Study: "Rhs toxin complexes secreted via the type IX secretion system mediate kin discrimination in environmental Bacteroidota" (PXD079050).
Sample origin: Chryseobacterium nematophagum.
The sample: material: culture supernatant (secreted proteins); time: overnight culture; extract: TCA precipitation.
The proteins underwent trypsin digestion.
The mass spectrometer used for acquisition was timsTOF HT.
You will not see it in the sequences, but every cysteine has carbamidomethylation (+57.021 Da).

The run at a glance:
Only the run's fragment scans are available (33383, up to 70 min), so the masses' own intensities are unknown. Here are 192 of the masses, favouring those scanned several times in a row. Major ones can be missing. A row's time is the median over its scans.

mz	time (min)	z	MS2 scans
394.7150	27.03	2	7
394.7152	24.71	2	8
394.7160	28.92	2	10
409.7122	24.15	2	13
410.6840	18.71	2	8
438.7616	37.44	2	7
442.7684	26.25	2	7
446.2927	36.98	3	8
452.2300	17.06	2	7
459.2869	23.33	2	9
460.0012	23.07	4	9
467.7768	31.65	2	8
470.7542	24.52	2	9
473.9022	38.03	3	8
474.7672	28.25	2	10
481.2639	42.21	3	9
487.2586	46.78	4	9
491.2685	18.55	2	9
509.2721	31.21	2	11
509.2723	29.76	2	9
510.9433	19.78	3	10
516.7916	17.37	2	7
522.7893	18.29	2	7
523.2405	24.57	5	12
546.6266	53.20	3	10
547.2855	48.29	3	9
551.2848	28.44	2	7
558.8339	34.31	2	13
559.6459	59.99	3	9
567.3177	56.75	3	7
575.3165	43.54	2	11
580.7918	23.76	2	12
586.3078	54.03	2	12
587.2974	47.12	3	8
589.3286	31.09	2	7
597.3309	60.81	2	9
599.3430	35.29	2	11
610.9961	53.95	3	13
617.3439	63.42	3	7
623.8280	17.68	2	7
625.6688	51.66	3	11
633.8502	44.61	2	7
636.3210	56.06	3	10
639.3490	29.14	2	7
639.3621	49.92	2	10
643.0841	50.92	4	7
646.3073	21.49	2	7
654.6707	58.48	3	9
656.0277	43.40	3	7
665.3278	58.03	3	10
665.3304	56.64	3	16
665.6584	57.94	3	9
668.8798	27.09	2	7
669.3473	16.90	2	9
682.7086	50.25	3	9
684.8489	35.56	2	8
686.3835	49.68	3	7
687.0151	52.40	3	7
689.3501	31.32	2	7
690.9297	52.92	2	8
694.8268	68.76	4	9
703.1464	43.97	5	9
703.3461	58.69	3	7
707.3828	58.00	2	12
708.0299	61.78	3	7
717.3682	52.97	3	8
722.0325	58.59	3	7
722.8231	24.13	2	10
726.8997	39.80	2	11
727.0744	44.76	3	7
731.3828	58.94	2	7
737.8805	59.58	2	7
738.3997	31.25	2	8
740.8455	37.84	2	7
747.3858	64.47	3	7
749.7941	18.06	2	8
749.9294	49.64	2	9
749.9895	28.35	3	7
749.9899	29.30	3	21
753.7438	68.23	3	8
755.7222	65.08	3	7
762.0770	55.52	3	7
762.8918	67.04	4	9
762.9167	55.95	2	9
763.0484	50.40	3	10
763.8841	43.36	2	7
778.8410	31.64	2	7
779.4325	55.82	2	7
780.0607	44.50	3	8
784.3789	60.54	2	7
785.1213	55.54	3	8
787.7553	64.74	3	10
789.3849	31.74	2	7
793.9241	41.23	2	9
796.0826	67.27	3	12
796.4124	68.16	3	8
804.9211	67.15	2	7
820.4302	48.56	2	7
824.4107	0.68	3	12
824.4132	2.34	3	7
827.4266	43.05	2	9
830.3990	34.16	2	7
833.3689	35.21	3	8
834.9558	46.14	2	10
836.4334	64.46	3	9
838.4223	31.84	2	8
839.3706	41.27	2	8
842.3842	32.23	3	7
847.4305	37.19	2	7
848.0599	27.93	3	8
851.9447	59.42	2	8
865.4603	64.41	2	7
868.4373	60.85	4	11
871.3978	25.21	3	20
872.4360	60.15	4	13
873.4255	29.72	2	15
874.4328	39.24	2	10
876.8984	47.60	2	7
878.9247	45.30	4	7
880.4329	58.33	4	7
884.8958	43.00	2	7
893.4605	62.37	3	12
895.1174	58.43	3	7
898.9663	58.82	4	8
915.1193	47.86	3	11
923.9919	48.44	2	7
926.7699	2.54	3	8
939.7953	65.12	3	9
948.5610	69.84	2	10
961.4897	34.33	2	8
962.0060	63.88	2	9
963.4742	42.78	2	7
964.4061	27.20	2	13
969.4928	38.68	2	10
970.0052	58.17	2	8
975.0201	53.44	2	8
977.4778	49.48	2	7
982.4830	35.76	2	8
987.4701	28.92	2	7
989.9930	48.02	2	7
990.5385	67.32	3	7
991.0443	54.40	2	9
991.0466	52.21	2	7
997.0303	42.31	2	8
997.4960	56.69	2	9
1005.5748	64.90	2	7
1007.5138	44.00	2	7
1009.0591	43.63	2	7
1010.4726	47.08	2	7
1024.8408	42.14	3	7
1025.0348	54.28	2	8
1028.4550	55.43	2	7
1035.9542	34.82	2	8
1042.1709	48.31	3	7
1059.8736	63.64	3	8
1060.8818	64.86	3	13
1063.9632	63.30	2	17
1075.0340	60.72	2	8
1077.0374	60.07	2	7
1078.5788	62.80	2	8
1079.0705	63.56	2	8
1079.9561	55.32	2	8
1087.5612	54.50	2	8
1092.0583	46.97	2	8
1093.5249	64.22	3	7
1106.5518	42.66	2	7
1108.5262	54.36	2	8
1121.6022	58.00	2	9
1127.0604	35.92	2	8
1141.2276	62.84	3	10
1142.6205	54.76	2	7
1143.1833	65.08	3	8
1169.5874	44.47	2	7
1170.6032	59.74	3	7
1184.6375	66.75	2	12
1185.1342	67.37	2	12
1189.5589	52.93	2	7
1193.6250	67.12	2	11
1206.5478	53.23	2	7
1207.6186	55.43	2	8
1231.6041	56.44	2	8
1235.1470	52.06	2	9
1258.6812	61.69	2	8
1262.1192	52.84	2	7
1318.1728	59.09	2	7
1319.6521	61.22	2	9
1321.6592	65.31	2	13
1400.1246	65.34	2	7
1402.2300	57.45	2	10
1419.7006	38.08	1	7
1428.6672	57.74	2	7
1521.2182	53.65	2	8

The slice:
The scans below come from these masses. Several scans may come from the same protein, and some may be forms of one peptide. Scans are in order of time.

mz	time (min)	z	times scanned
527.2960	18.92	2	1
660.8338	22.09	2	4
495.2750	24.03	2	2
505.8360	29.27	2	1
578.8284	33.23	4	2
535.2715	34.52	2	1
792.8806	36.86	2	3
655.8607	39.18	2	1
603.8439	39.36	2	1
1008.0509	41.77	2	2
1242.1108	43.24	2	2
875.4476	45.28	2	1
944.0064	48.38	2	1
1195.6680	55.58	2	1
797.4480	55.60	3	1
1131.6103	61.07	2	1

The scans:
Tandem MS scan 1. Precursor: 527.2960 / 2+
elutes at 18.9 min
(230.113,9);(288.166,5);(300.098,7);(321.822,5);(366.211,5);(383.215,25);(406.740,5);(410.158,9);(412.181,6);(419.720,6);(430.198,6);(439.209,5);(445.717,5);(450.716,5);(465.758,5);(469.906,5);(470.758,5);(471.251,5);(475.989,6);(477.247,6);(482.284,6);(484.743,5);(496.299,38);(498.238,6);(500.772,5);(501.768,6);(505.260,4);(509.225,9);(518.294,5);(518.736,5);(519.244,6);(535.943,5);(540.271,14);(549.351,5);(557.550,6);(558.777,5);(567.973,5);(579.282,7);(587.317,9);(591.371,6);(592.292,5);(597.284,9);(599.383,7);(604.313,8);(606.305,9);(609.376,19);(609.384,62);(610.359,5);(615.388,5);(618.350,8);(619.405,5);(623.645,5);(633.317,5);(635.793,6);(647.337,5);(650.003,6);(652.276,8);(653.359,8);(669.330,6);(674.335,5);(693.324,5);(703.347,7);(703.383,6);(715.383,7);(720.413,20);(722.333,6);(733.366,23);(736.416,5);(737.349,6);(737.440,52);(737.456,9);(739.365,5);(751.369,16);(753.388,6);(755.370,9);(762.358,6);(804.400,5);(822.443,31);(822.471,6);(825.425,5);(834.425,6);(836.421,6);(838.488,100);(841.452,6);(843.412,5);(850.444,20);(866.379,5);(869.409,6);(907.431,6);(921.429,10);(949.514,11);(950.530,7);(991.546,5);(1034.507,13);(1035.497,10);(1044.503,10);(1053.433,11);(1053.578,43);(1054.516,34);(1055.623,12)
First choice: SQTQIIAHR
Reliability: very high, 99%
Fragment matches: 838.488 y7 | 609.384 y5 | 737.440 y6 | 1053.578 parent | 496.299 y4 | 383.215 y3 | 720.413 y6-NH3 | 949.514 y8-NH3 | 653.359 b6-H2O | 518.294 parent-H2O++

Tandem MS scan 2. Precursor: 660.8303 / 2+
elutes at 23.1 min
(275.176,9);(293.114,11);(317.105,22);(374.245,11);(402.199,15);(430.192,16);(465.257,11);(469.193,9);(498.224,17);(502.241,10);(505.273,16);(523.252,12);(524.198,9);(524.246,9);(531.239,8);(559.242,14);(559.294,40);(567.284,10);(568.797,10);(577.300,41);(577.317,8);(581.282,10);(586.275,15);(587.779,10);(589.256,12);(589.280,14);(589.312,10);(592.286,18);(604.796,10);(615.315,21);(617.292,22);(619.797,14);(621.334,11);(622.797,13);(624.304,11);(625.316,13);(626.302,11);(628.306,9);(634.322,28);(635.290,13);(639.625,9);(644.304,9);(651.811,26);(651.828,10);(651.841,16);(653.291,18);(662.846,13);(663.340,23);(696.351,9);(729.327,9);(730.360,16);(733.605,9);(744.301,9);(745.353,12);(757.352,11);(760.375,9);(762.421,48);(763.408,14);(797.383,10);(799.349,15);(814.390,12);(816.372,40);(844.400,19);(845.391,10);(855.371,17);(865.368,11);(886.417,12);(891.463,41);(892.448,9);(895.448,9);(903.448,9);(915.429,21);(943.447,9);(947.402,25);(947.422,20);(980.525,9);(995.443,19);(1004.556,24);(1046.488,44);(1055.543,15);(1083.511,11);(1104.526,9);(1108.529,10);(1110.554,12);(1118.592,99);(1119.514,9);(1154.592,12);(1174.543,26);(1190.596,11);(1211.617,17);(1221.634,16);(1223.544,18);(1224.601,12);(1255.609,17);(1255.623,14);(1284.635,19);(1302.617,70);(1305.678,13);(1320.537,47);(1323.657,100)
First choice: SDNLEKEMVQK
Reliability: very high, 99%
Fragment matches: 1118.592 y9 | 762.421 y6 | 1046.488 b9 | 891.463 y7 | 816.372 b7 | 634.322 y5 | 1174.543 b10 | 1004.556 y8 | 317.105 b3 | 617.292 y5-NH3 | 947.422 b8 | 430.192 b4 | 505.273 y4 | 799.349 b7-NH3 | 402.199 a4 | 559.242 b5 | 374.245 y3 | 587.779 b10++ | 651.828 parent-H2O++ | 275.176 y2

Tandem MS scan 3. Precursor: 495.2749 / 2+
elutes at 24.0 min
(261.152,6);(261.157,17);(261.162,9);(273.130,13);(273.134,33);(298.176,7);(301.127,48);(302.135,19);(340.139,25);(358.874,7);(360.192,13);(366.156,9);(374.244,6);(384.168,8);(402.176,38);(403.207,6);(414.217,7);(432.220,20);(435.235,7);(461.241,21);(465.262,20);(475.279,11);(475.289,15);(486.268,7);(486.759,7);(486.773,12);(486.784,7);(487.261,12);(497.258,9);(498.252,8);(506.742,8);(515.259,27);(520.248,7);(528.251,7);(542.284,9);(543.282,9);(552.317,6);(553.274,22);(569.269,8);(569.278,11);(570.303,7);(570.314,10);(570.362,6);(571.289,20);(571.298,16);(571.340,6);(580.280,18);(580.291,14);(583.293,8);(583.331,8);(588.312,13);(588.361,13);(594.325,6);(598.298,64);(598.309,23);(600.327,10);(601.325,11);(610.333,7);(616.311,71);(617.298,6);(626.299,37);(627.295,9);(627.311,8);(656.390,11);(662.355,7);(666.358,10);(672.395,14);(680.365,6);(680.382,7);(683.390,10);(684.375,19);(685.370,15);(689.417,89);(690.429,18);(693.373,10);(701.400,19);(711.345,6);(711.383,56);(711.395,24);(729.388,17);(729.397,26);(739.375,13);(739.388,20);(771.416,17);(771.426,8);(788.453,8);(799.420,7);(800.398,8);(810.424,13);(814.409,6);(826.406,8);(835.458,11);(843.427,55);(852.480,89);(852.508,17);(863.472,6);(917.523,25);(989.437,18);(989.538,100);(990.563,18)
First choice: HYTLTINK
Reliability: very high, 99%
Fragment matches: 989.538 parent | 689.417 y6 | 852.480 y7 | 616.311 b5 | 598.298 b5-H2O | 711.383 b6-H2O | 843.427 b7 | 301.127 b2 | 402.176 b3 | 273.134 a2 | 515.259 b4 | 729.397 b6 | 701.400 a6 | 261.157 y2 | 475.289 y4 | 672.395 y6-NH3 | 588.361 y5 | 588.312 a5 | 835.458 y7-NH3 | 497.258 b4-H2O | 384.168 b3-H2O | 826.406 b7-NH3 | 486.759 parent-NH3++ | 486.268 parent-H2O++ | 571.340 y5-NH3 | 374.244 y3 | 570.362 y5-H2O

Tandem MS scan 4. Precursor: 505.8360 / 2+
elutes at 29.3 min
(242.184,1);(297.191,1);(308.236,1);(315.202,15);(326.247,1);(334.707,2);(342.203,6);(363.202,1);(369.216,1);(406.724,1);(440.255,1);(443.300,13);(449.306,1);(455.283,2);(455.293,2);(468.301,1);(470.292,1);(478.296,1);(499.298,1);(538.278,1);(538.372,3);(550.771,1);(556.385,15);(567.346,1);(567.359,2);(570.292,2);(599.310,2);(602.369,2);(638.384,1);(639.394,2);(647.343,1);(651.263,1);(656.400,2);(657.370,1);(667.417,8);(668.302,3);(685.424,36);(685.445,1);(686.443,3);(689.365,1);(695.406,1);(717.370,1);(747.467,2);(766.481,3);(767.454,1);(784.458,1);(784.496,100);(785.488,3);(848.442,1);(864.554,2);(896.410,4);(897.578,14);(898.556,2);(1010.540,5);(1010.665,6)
First choice: LIVEIKPAK
Reliability: very high, 99%
Fragment matches: 784.496 y7 | 685.424 y6 | 315.202 y3 | 556.385 y5 | 897.578 y8 | 443.300 y4 | 667.417 y6-H2O | 342.203 int(IVE) | 1010.665 parent | 766.481 y7-H2O | 455.283 b4 | 864.554 b8 | 334.707 y6-NH3++ | 297.191 y3-H2O | 767.454 y7-NH3 | 326.247 b3 | 308.236 b3-H2O

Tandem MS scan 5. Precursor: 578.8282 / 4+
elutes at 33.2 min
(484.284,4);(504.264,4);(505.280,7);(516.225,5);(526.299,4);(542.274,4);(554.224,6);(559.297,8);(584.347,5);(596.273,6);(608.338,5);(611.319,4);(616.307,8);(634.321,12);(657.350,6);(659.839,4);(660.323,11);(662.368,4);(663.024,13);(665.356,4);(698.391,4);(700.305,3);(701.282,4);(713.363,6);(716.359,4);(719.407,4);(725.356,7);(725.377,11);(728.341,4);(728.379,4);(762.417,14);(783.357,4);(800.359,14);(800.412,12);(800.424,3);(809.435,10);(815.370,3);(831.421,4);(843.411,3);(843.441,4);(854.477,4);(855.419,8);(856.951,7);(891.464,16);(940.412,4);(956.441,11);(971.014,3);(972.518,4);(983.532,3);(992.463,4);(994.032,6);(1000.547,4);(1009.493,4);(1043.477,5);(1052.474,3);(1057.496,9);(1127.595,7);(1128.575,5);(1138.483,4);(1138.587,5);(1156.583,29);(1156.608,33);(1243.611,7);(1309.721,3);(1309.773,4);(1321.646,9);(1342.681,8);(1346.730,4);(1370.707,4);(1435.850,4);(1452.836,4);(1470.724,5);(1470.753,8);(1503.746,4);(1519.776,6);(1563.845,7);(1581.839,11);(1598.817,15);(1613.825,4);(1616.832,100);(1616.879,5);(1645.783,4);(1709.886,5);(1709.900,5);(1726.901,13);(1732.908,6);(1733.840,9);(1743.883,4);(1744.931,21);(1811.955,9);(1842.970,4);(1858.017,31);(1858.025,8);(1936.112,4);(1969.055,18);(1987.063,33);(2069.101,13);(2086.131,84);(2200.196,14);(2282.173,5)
Against scan 2, the neutral mass is about 991.64 Da heavier. Shared peaks include scan 2's y4, y5, y6 and y7.
First choice: LIVEIKPAKSDNLEKEMVQK
Reliability: very high, 99%
Fragment matches: 1616.832 y14 | 2086.131 y18 | 1987.063 y17 | 1858.017 y16 | 1744.931 y15 | 1969.055 y17-H2O | 891.464 y7 | 1598.817 y14-H2O | 762.417 y6 | 663.024 y17+++ | 1726.901 y15-H2O | 2069.101 y18-NH3 | 634.321 y5 | 800.412 y14-NH3++ | 616.307 y5-H2O | 505.280 y4 | 994.032 y17++ | 1519.776 y13 | 716.359 y12-NH3++

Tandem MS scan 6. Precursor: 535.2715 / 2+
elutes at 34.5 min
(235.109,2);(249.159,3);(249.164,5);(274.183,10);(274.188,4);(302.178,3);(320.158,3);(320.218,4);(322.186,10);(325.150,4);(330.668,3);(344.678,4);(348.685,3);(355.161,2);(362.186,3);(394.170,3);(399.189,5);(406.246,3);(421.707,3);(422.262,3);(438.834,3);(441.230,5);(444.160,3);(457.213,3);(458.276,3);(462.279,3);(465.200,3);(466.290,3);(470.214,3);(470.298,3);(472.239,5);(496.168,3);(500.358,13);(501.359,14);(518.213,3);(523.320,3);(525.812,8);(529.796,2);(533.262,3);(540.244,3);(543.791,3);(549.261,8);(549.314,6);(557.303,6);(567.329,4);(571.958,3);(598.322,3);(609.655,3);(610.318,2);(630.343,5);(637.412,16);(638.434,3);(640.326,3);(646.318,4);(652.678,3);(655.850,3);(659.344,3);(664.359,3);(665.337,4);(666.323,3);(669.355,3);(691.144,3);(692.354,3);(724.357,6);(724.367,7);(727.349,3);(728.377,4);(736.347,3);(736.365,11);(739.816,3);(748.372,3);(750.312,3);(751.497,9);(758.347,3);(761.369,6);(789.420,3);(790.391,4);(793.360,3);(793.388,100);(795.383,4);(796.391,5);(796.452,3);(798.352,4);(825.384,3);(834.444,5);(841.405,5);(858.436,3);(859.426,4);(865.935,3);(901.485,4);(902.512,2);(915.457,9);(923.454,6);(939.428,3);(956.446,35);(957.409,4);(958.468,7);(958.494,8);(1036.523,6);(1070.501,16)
First choice: IYGAEFDVR
Reliability: very high, 99%
Fragment matches: 793.388 y7 | 956.446 y8 | 736.365 y6 | 274.188 y2 | 939.428 y8-NH3 | 470.214 y8-NH3++ | 249.159 a2

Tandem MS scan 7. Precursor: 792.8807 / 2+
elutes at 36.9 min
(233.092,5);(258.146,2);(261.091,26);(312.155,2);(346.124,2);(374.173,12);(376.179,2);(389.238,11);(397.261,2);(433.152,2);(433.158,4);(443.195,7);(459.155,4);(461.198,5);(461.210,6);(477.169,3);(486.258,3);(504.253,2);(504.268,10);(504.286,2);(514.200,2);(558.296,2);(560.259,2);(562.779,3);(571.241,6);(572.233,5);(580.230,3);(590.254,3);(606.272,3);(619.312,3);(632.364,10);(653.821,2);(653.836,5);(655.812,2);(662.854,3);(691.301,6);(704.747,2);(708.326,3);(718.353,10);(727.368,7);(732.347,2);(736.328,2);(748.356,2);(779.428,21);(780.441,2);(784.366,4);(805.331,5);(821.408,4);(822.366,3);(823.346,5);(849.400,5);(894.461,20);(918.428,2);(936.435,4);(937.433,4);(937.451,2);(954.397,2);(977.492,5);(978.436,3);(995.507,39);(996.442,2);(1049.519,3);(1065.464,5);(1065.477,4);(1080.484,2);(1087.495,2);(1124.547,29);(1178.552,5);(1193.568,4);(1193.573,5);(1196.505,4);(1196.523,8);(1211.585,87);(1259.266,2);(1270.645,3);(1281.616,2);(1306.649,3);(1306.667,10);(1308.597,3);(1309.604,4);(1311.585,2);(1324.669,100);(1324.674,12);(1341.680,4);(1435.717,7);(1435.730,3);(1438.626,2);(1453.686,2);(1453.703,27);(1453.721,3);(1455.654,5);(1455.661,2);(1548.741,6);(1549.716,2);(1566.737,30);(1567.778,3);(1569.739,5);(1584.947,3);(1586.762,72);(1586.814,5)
First choice: MEISETDFKDLEK
Reliability: very high, 99%
Fragment matches: 1324.669 y11 | 1211.585 y10 | 995.507 y8 | 1124.547 y9 | 1453.703 y12 | 261.091 b2 | 779.428 y6 | 894.461 y7 | 374.173 b3 | 389.238 y3 | 504.268 y4 | 632.364 y5 | 718.353 y12-H2O++ | 1196.523 b10 | 443.195 b4-H2O | 727.368 y12++ | 1435.717 y12-H2O | 461.210 b4 | 691.301 b6 | 977.492 y8-H2O | 233.092 a2 | 653.836 y11-H2O++ | 572.233 b5-H2O | 1193.568 y10-H2O | 433.158 int(SETD) | 784.366 parent-NH3++ | 1309.604 b11 | 1306.649 y11-H2O | 486.258 y4-H2O | 590.254 b5 | 562.779 y9++ | 1281.616 a11 | 1438.626 b12 | 504.286 int(FKDL) | 346.124 int(ETD) | 258.146 y2-H2O

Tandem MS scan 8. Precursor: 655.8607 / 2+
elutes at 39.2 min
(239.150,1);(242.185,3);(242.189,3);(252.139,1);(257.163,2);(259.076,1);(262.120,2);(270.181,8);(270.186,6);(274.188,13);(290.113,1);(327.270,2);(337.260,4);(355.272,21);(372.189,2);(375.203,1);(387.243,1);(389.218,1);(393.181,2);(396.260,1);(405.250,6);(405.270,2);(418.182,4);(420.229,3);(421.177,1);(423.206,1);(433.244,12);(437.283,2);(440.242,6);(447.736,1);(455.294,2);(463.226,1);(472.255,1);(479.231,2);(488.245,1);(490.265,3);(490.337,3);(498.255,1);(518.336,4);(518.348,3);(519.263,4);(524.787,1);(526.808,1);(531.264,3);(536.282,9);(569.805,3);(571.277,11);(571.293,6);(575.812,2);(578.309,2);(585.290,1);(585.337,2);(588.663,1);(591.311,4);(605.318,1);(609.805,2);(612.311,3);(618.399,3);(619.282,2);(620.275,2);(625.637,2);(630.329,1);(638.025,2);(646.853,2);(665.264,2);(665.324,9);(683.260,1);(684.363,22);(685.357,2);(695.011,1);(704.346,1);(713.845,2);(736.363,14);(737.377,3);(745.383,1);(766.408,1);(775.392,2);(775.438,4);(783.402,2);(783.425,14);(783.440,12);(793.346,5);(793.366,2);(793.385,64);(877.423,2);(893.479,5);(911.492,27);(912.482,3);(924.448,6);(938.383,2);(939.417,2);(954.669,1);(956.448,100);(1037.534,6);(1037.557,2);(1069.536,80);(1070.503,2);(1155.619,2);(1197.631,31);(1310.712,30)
Against scan 6, this peptide measures about 241.18 Da heavier. Shared peaks include that scan's y2, y6, y7 and y8.
First choice: LKIYGAEFDVR
Reliability: very high, 99%
Fragment matches: 956.448 y8 | 1069.536 y9 | 793.385 y7 | 1197.631 y10 | 1310.712 parent | 355.272 b3 | 736.363 y6 | 274.188 y2 | 536.282 y4 | 665.324 y5 | 405.250 int(KIY) | 1037.534 b9 | 518.336 b4 | 337.260 b3-H2O | 775.438 b7 | 490.337 a4 | 242.185 b2 | 257.163 y2-NH3 | 646.853 parent-H2O++ | 372.189 y3-NH3 | 939.417 y8-NH3 | 389.218 y3 | 421.177 int(YGAE)

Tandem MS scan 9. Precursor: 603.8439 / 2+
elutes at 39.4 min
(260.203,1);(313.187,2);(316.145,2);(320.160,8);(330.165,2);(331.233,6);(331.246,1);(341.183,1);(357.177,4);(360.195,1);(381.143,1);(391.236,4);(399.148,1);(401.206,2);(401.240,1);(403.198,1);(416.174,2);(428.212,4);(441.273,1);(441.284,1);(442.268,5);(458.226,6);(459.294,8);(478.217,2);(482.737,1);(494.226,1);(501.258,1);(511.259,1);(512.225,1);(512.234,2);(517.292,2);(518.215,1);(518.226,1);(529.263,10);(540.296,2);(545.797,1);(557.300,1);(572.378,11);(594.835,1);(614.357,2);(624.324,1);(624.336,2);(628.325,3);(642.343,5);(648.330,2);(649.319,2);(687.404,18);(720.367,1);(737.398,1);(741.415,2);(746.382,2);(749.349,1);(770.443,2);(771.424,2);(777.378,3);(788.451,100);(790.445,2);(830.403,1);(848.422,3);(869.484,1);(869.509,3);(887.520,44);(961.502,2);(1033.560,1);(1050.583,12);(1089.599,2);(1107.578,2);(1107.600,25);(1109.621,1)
First choice: VGYVTDLQALK
Reliability: very high, 99%
Fragment matches: 788.451 y7 | 887.520 y8 | 1107.600 y10 | 687.404 y6 | 1050.583 y9 | 572.378 y5 | 320.160 b3 | 459.294 y4 | 458.226 int(TDLQ) | 331.233 y3 | 442.268 y4-NH3 | 357.177 int(DLQ) | 428.212 int(DLQA) | 869.509 y8-H2O | 313.187 int(LQA) | 1089.599 y10-H2O | 330.165 int(TDL) | 770.443 y7-H2O | 771.424 y7-NH3 | 594.835 parent-H2O++ | 545.797 y10-NH3++ | 1033.560 y9-NH3 | 441.284 y4-H2O

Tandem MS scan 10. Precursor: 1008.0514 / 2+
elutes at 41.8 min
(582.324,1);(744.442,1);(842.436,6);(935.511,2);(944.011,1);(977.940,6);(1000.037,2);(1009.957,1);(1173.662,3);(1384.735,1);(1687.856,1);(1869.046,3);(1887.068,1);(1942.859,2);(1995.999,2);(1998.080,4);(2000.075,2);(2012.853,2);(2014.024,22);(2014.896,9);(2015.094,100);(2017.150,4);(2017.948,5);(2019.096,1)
First choice: KQGIGFITTNIPNELKNQ
Reliability: high, 90%
Fragment matches: 2015.094 parent | 842.436 y7 | 1869.046 b17 | 1173.662 b11 | 744.442 b7 | 1384.735 b13 | 944.011 y17++

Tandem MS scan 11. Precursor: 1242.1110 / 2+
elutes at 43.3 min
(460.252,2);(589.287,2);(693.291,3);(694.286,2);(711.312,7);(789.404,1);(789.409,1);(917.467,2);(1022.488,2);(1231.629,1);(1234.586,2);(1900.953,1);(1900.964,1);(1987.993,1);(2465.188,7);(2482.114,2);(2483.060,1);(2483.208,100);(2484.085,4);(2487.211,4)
First choice: GYFQSQPLTTENSIQSLENAQK
Reliability: high, 90%
Fragment matches: 2483.208 parent | 711.312 b6 | 693.291 b6-H2O | 694.286 b6-NH3 | 917.467 y8 | 460.252 y4 | 1022.488 b9 | 589.287 y5 | 1234.586 b11-H2O | 1900.964 y17 | 789.409 y7 | 1987.993 y18 | 1231.629 y11

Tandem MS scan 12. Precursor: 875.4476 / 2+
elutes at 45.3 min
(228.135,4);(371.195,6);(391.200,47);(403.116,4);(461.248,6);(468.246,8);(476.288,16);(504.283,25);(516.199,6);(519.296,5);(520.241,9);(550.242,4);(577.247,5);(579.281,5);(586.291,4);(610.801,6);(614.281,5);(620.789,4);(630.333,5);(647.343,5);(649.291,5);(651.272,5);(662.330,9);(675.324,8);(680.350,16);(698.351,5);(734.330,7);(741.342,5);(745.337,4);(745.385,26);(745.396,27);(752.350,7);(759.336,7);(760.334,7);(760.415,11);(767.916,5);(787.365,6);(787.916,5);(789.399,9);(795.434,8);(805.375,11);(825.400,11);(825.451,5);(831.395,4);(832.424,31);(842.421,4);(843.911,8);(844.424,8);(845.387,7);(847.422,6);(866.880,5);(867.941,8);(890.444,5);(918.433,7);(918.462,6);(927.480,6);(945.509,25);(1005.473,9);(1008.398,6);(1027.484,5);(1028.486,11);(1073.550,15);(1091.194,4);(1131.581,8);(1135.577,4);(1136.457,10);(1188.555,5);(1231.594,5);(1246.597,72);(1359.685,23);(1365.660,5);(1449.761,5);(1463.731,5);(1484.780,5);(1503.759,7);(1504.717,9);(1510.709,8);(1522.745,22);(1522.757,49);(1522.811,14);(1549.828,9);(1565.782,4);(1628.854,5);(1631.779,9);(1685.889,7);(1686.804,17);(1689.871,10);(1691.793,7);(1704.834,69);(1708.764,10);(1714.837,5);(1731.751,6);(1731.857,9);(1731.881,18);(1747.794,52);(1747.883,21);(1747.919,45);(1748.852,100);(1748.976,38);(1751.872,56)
First choice: VQYLN[+0.9840]GELSPEQIMK
Reliability: very high, 99%
Fragment matches: 1246.597 y11 | 391.200 b3 | 832.424 y7 | 745.396 y6 | 504.283 b4 | 945.509 y8 | 1359.685 y12 | 1522.745 y13 | 476.288 a4 | 680.350 y12++ | 805.375 b7 | 520.241 int(QYLN[+0.9840]) | 1005.473 b9 | 1504.717 y13-H2O | 468.246 int(PEQI) | 1131.581 y10 | 918.462 b8 | 371.195 int(EQI) | 787.365 b7-H2O | 1231.594 b11 | 630.333 y5-H2O | 519.296 y4 | 228.135 b2

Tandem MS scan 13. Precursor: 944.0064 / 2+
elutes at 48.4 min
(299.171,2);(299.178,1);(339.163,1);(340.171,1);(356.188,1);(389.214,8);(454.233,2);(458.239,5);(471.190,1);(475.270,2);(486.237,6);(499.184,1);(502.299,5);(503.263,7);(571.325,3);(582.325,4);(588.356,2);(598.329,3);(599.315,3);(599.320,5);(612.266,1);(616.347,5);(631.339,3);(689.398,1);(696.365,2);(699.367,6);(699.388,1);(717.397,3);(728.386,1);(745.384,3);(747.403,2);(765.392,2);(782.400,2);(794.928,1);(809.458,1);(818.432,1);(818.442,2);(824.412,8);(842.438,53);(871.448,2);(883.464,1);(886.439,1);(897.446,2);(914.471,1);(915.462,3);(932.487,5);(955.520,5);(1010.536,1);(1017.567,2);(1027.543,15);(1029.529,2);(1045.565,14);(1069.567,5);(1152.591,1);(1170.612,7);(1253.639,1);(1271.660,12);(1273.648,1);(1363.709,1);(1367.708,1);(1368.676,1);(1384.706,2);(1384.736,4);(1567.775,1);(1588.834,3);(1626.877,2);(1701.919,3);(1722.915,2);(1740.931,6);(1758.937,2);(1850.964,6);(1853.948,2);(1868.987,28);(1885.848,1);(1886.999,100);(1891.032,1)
Against scan 10, this peptide measures about 128.09 Da lighter. Recurring here: scan 10's y7. Moved by the same mass: scan 10's b7 to 616.347 (b6 here), b11 to 1045.565 (b10 here), b17 to 1740.931 (b16 here).
First choice: QGIGFITTNIPNELKNQ
Reliability: very high, 99%
Fragment matches: 1886.999 parent | 842.438 y7 | 1045.565 b10 | 1271.660 y11 | 389.214 y3 | 503.263 b5 | 1170.612 y10 | 1740.931 b16 | 486.237 b5-NH3 | 599.320 b6-NH3 | 616.347 b6 | 932.487 b9 | 502.299 y4 | 955.520 y8 | 1069.567 y9 | 1384.736 y12 | 582.325 int(PNELK) | 598.329 b6-H2O | 915.462 b9-NH3 | 717.397 b7 | 631.339 y5 | 1701.919 y15 | 1588.834 y14 | 745.384 y6 | 454.233 int(IPNE) | 1722.915 b16-H2O | 1017.567 a10 | 1758.937 y16 | 696.365 int(PNELKN) | 818.442 b8 | 475.270 a5 | 299.171 b3 | 1626.877 b15 | 1367.708 b13-H2O | 794.928 y14++ | 689.398 a7 | 356.188 b4 | 914.471 b9-H2O | 1152.591 y10-H2O | 1253.639 y11-H2O | 339.163 b4-NH3 | 1368.676 b13-NH3 | 699.388 b7-H2O

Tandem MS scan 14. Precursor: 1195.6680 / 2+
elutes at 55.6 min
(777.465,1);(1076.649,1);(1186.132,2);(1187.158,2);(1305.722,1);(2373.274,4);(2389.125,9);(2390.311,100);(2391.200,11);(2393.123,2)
First choice: LGLITNSWTVNDVTVFNQLKK
Reliability: low, 60%
Fragment matches: 2390.311 parent | 1187.158 parent-NH3++ | 1076.649 y9 | 1305.722 y11 | 777.465 y6

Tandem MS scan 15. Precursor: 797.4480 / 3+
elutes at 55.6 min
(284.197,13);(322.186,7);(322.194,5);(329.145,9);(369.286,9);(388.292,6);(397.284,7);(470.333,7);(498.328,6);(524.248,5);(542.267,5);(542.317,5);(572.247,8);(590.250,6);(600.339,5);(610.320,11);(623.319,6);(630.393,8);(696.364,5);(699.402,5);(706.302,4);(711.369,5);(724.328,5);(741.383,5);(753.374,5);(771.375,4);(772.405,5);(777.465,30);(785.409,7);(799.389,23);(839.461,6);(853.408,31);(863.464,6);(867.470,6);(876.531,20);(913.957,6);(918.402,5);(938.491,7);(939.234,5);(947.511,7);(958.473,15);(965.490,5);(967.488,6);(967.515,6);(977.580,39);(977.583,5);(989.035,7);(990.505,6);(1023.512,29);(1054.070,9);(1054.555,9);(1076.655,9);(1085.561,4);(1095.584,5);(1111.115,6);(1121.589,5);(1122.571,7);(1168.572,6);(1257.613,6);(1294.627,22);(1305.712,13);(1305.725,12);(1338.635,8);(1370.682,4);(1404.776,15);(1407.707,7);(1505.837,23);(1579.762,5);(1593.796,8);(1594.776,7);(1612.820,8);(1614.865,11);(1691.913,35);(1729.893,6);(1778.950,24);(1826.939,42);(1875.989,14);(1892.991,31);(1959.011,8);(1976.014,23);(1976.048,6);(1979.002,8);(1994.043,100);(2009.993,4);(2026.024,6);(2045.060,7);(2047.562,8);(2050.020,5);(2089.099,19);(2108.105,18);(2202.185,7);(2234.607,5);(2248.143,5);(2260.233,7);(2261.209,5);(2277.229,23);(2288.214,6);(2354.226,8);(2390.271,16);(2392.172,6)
First choice: LGLITNSWTVNDVTVFNQLKK
Reliability: very high, 99%
Fragment matches: 1994.043 y17 | 977.580 y8 | 1691.913 y14 | 1892.991 y16 | 777.465 y6 | 1778.950 y15 | 1976.014 y17-H2O | 1505.837 y13 | 2277.229 y20 | 876.531 y7 | 2089.099 y18-H2O | 1404.776 y12 | 1875.989 y16-NH3 | 1305.712 y11 | 284.197 b3 | 1076.655 y9 | 329.145 int(VND) | 1054.070 y18++ | 369.286 a4 | 630.393 y5 | 938.491 y16-NH3++ | 2260.233 y20-NH3 | 470.333 a5 | 2202.185 y19-H2O | 397.284 b4 | 498.328 b5 | 388.292 y3 | 867.470 b8-H2O | 699.402 b7

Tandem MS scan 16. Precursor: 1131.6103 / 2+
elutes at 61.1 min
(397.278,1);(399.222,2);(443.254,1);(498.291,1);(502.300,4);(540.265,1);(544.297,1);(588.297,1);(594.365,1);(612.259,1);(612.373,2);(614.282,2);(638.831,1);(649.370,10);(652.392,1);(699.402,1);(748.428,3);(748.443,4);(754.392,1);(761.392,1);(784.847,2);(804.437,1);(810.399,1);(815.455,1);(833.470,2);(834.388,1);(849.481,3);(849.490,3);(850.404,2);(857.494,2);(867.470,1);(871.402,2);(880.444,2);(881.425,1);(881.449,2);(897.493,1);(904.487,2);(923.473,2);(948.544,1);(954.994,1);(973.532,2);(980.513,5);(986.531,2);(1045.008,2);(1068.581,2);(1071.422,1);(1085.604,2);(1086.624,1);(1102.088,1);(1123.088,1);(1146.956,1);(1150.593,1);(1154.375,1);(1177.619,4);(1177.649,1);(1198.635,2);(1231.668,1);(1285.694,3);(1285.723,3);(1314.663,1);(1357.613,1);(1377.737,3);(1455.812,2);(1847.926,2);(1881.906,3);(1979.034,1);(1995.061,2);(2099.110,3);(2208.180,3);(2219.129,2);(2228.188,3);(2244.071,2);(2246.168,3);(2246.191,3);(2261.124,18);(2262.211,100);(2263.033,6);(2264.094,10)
Relative to scan 15, this peptide measures about 128.12 Da lighter. The peaks in common include scan 15's b4 and b7. Shifted by that mass: that scan's y7 to 748.428 (y6 here), y8 to 849.481 (y7 here), y9 to 948.544 (y8 here), y11 to 1177.619 (y10 here), y13 to 1377.737 (y12 here).
First choice: LGLITNSWTVNDVTVFNQLK
Reliability: very high, 99%
Fragment matches: 2262.211 parent | 649.370 y5 | 1177.619 y10 | 502.300 y4 | 1377.737 y12 | 849.481 y7 | 2099.110 b19-NH3 | 748.428 y6 | 1085.604 b10 | 612.373 b6 | 986.531 b9 | 1847.926 y16-H2O | 1068.581 b10-NH3 | 1123.088 parent-NH3++ | 1979.034 y17 | 699.402 b7 | 867.470 b8-H2O | 1314.663 b12 | 397.278 b4 | 594.365 b6-H2O | 948.544 y8

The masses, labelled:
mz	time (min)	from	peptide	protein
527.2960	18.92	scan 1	SQTQIIAHR	Glycerophosphodiester phosphodiesterase (A0A3M7L9Z6)
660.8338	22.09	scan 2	SDNLEKEMVQK	Glycerophosphodiester phosphodiesterase (A0A3M7L9Z6)
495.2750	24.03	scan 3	HYTLTINK	WG repeat-containing protein (A0A3M7LFH4)
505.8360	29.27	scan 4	LIVEIKPAK	Glycerophosphodiester phosphodiesterase (A0A3M7L9Z6)
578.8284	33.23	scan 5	LIVEIKPAKSDNLEKEMVQK	Glycerophosphodiester phosphodiesterase (A0A3M7L9Z6)
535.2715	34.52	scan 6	IYGAEFDVR	Glycerophosphodiester phosphodiesterase (A0A3M7L9Z6)
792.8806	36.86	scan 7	MEISETDFKDLEK	Glycerophosphodiester phosphodiesterase (A0A3M7L9Z6)
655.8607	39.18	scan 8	LKIYGAEFDVR	Glycerophosphodiester phosphodiesterase (A0A3M7L9Z6)
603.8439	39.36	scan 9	VGYVTDLQALK	WG repeat-containing protein (A0A3M7LFH4)
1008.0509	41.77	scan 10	KQGIGFITTNIPNELKNQ	Glycerophosphodiester phosphodiesterase (A0A3M7L9Z6)
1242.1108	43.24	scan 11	GYFQSQPLTTENSIQSLENAQK	Glycerophosphodiester phosphodiesterase (A0A3M7L9Z6)
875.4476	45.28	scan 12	VQYLN[+0.9840]GELSPEQIMK	Glycerophosphodiester phosphodiesterase (A0A3M7L9Z6)
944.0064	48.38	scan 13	QGIGFITTNIPNELKNQ	Glycerophosphodiester phosphodiesterase (A0A3M7L9Z6)
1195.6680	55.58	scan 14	LGLITNSWTVNDVTVFNQLKK (uncertain)	Glycerophosphodiester phosphodiesterase (A0A3M7L9Z6), if the peptide is right
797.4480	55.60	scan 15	LGLITNSWTVNDVTVFNQLKK	Glycerophosphodiester phosphodiesterase (A0A3M7L9Z6)
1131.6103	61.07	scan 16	LGLITNSWTVNDVTVFNQLK	Glycerophosphodiester phosphodiesterase (A0A3M7L9Z6)

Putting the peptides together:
- Scans 1, 2, 4, 5, 6, 7, 8, 10, 11, 12, 13, 15 and 16: 13 peptides of Glycerophosphodiester phosphodiesterase (D1632_14830, A0A3M7L9Z6). These scans cover residues 18-59, 77-89, 116-135, 171-185 and 211-248 of its 248 residues. Scan 14 may belong here too.
- Scans 3 and 9: 2 peptides of WG repeat-containing protein (D1632_02405, A0A3M7LFH4). These scans cover residues 96-106 and 165-172 of its 224 residues.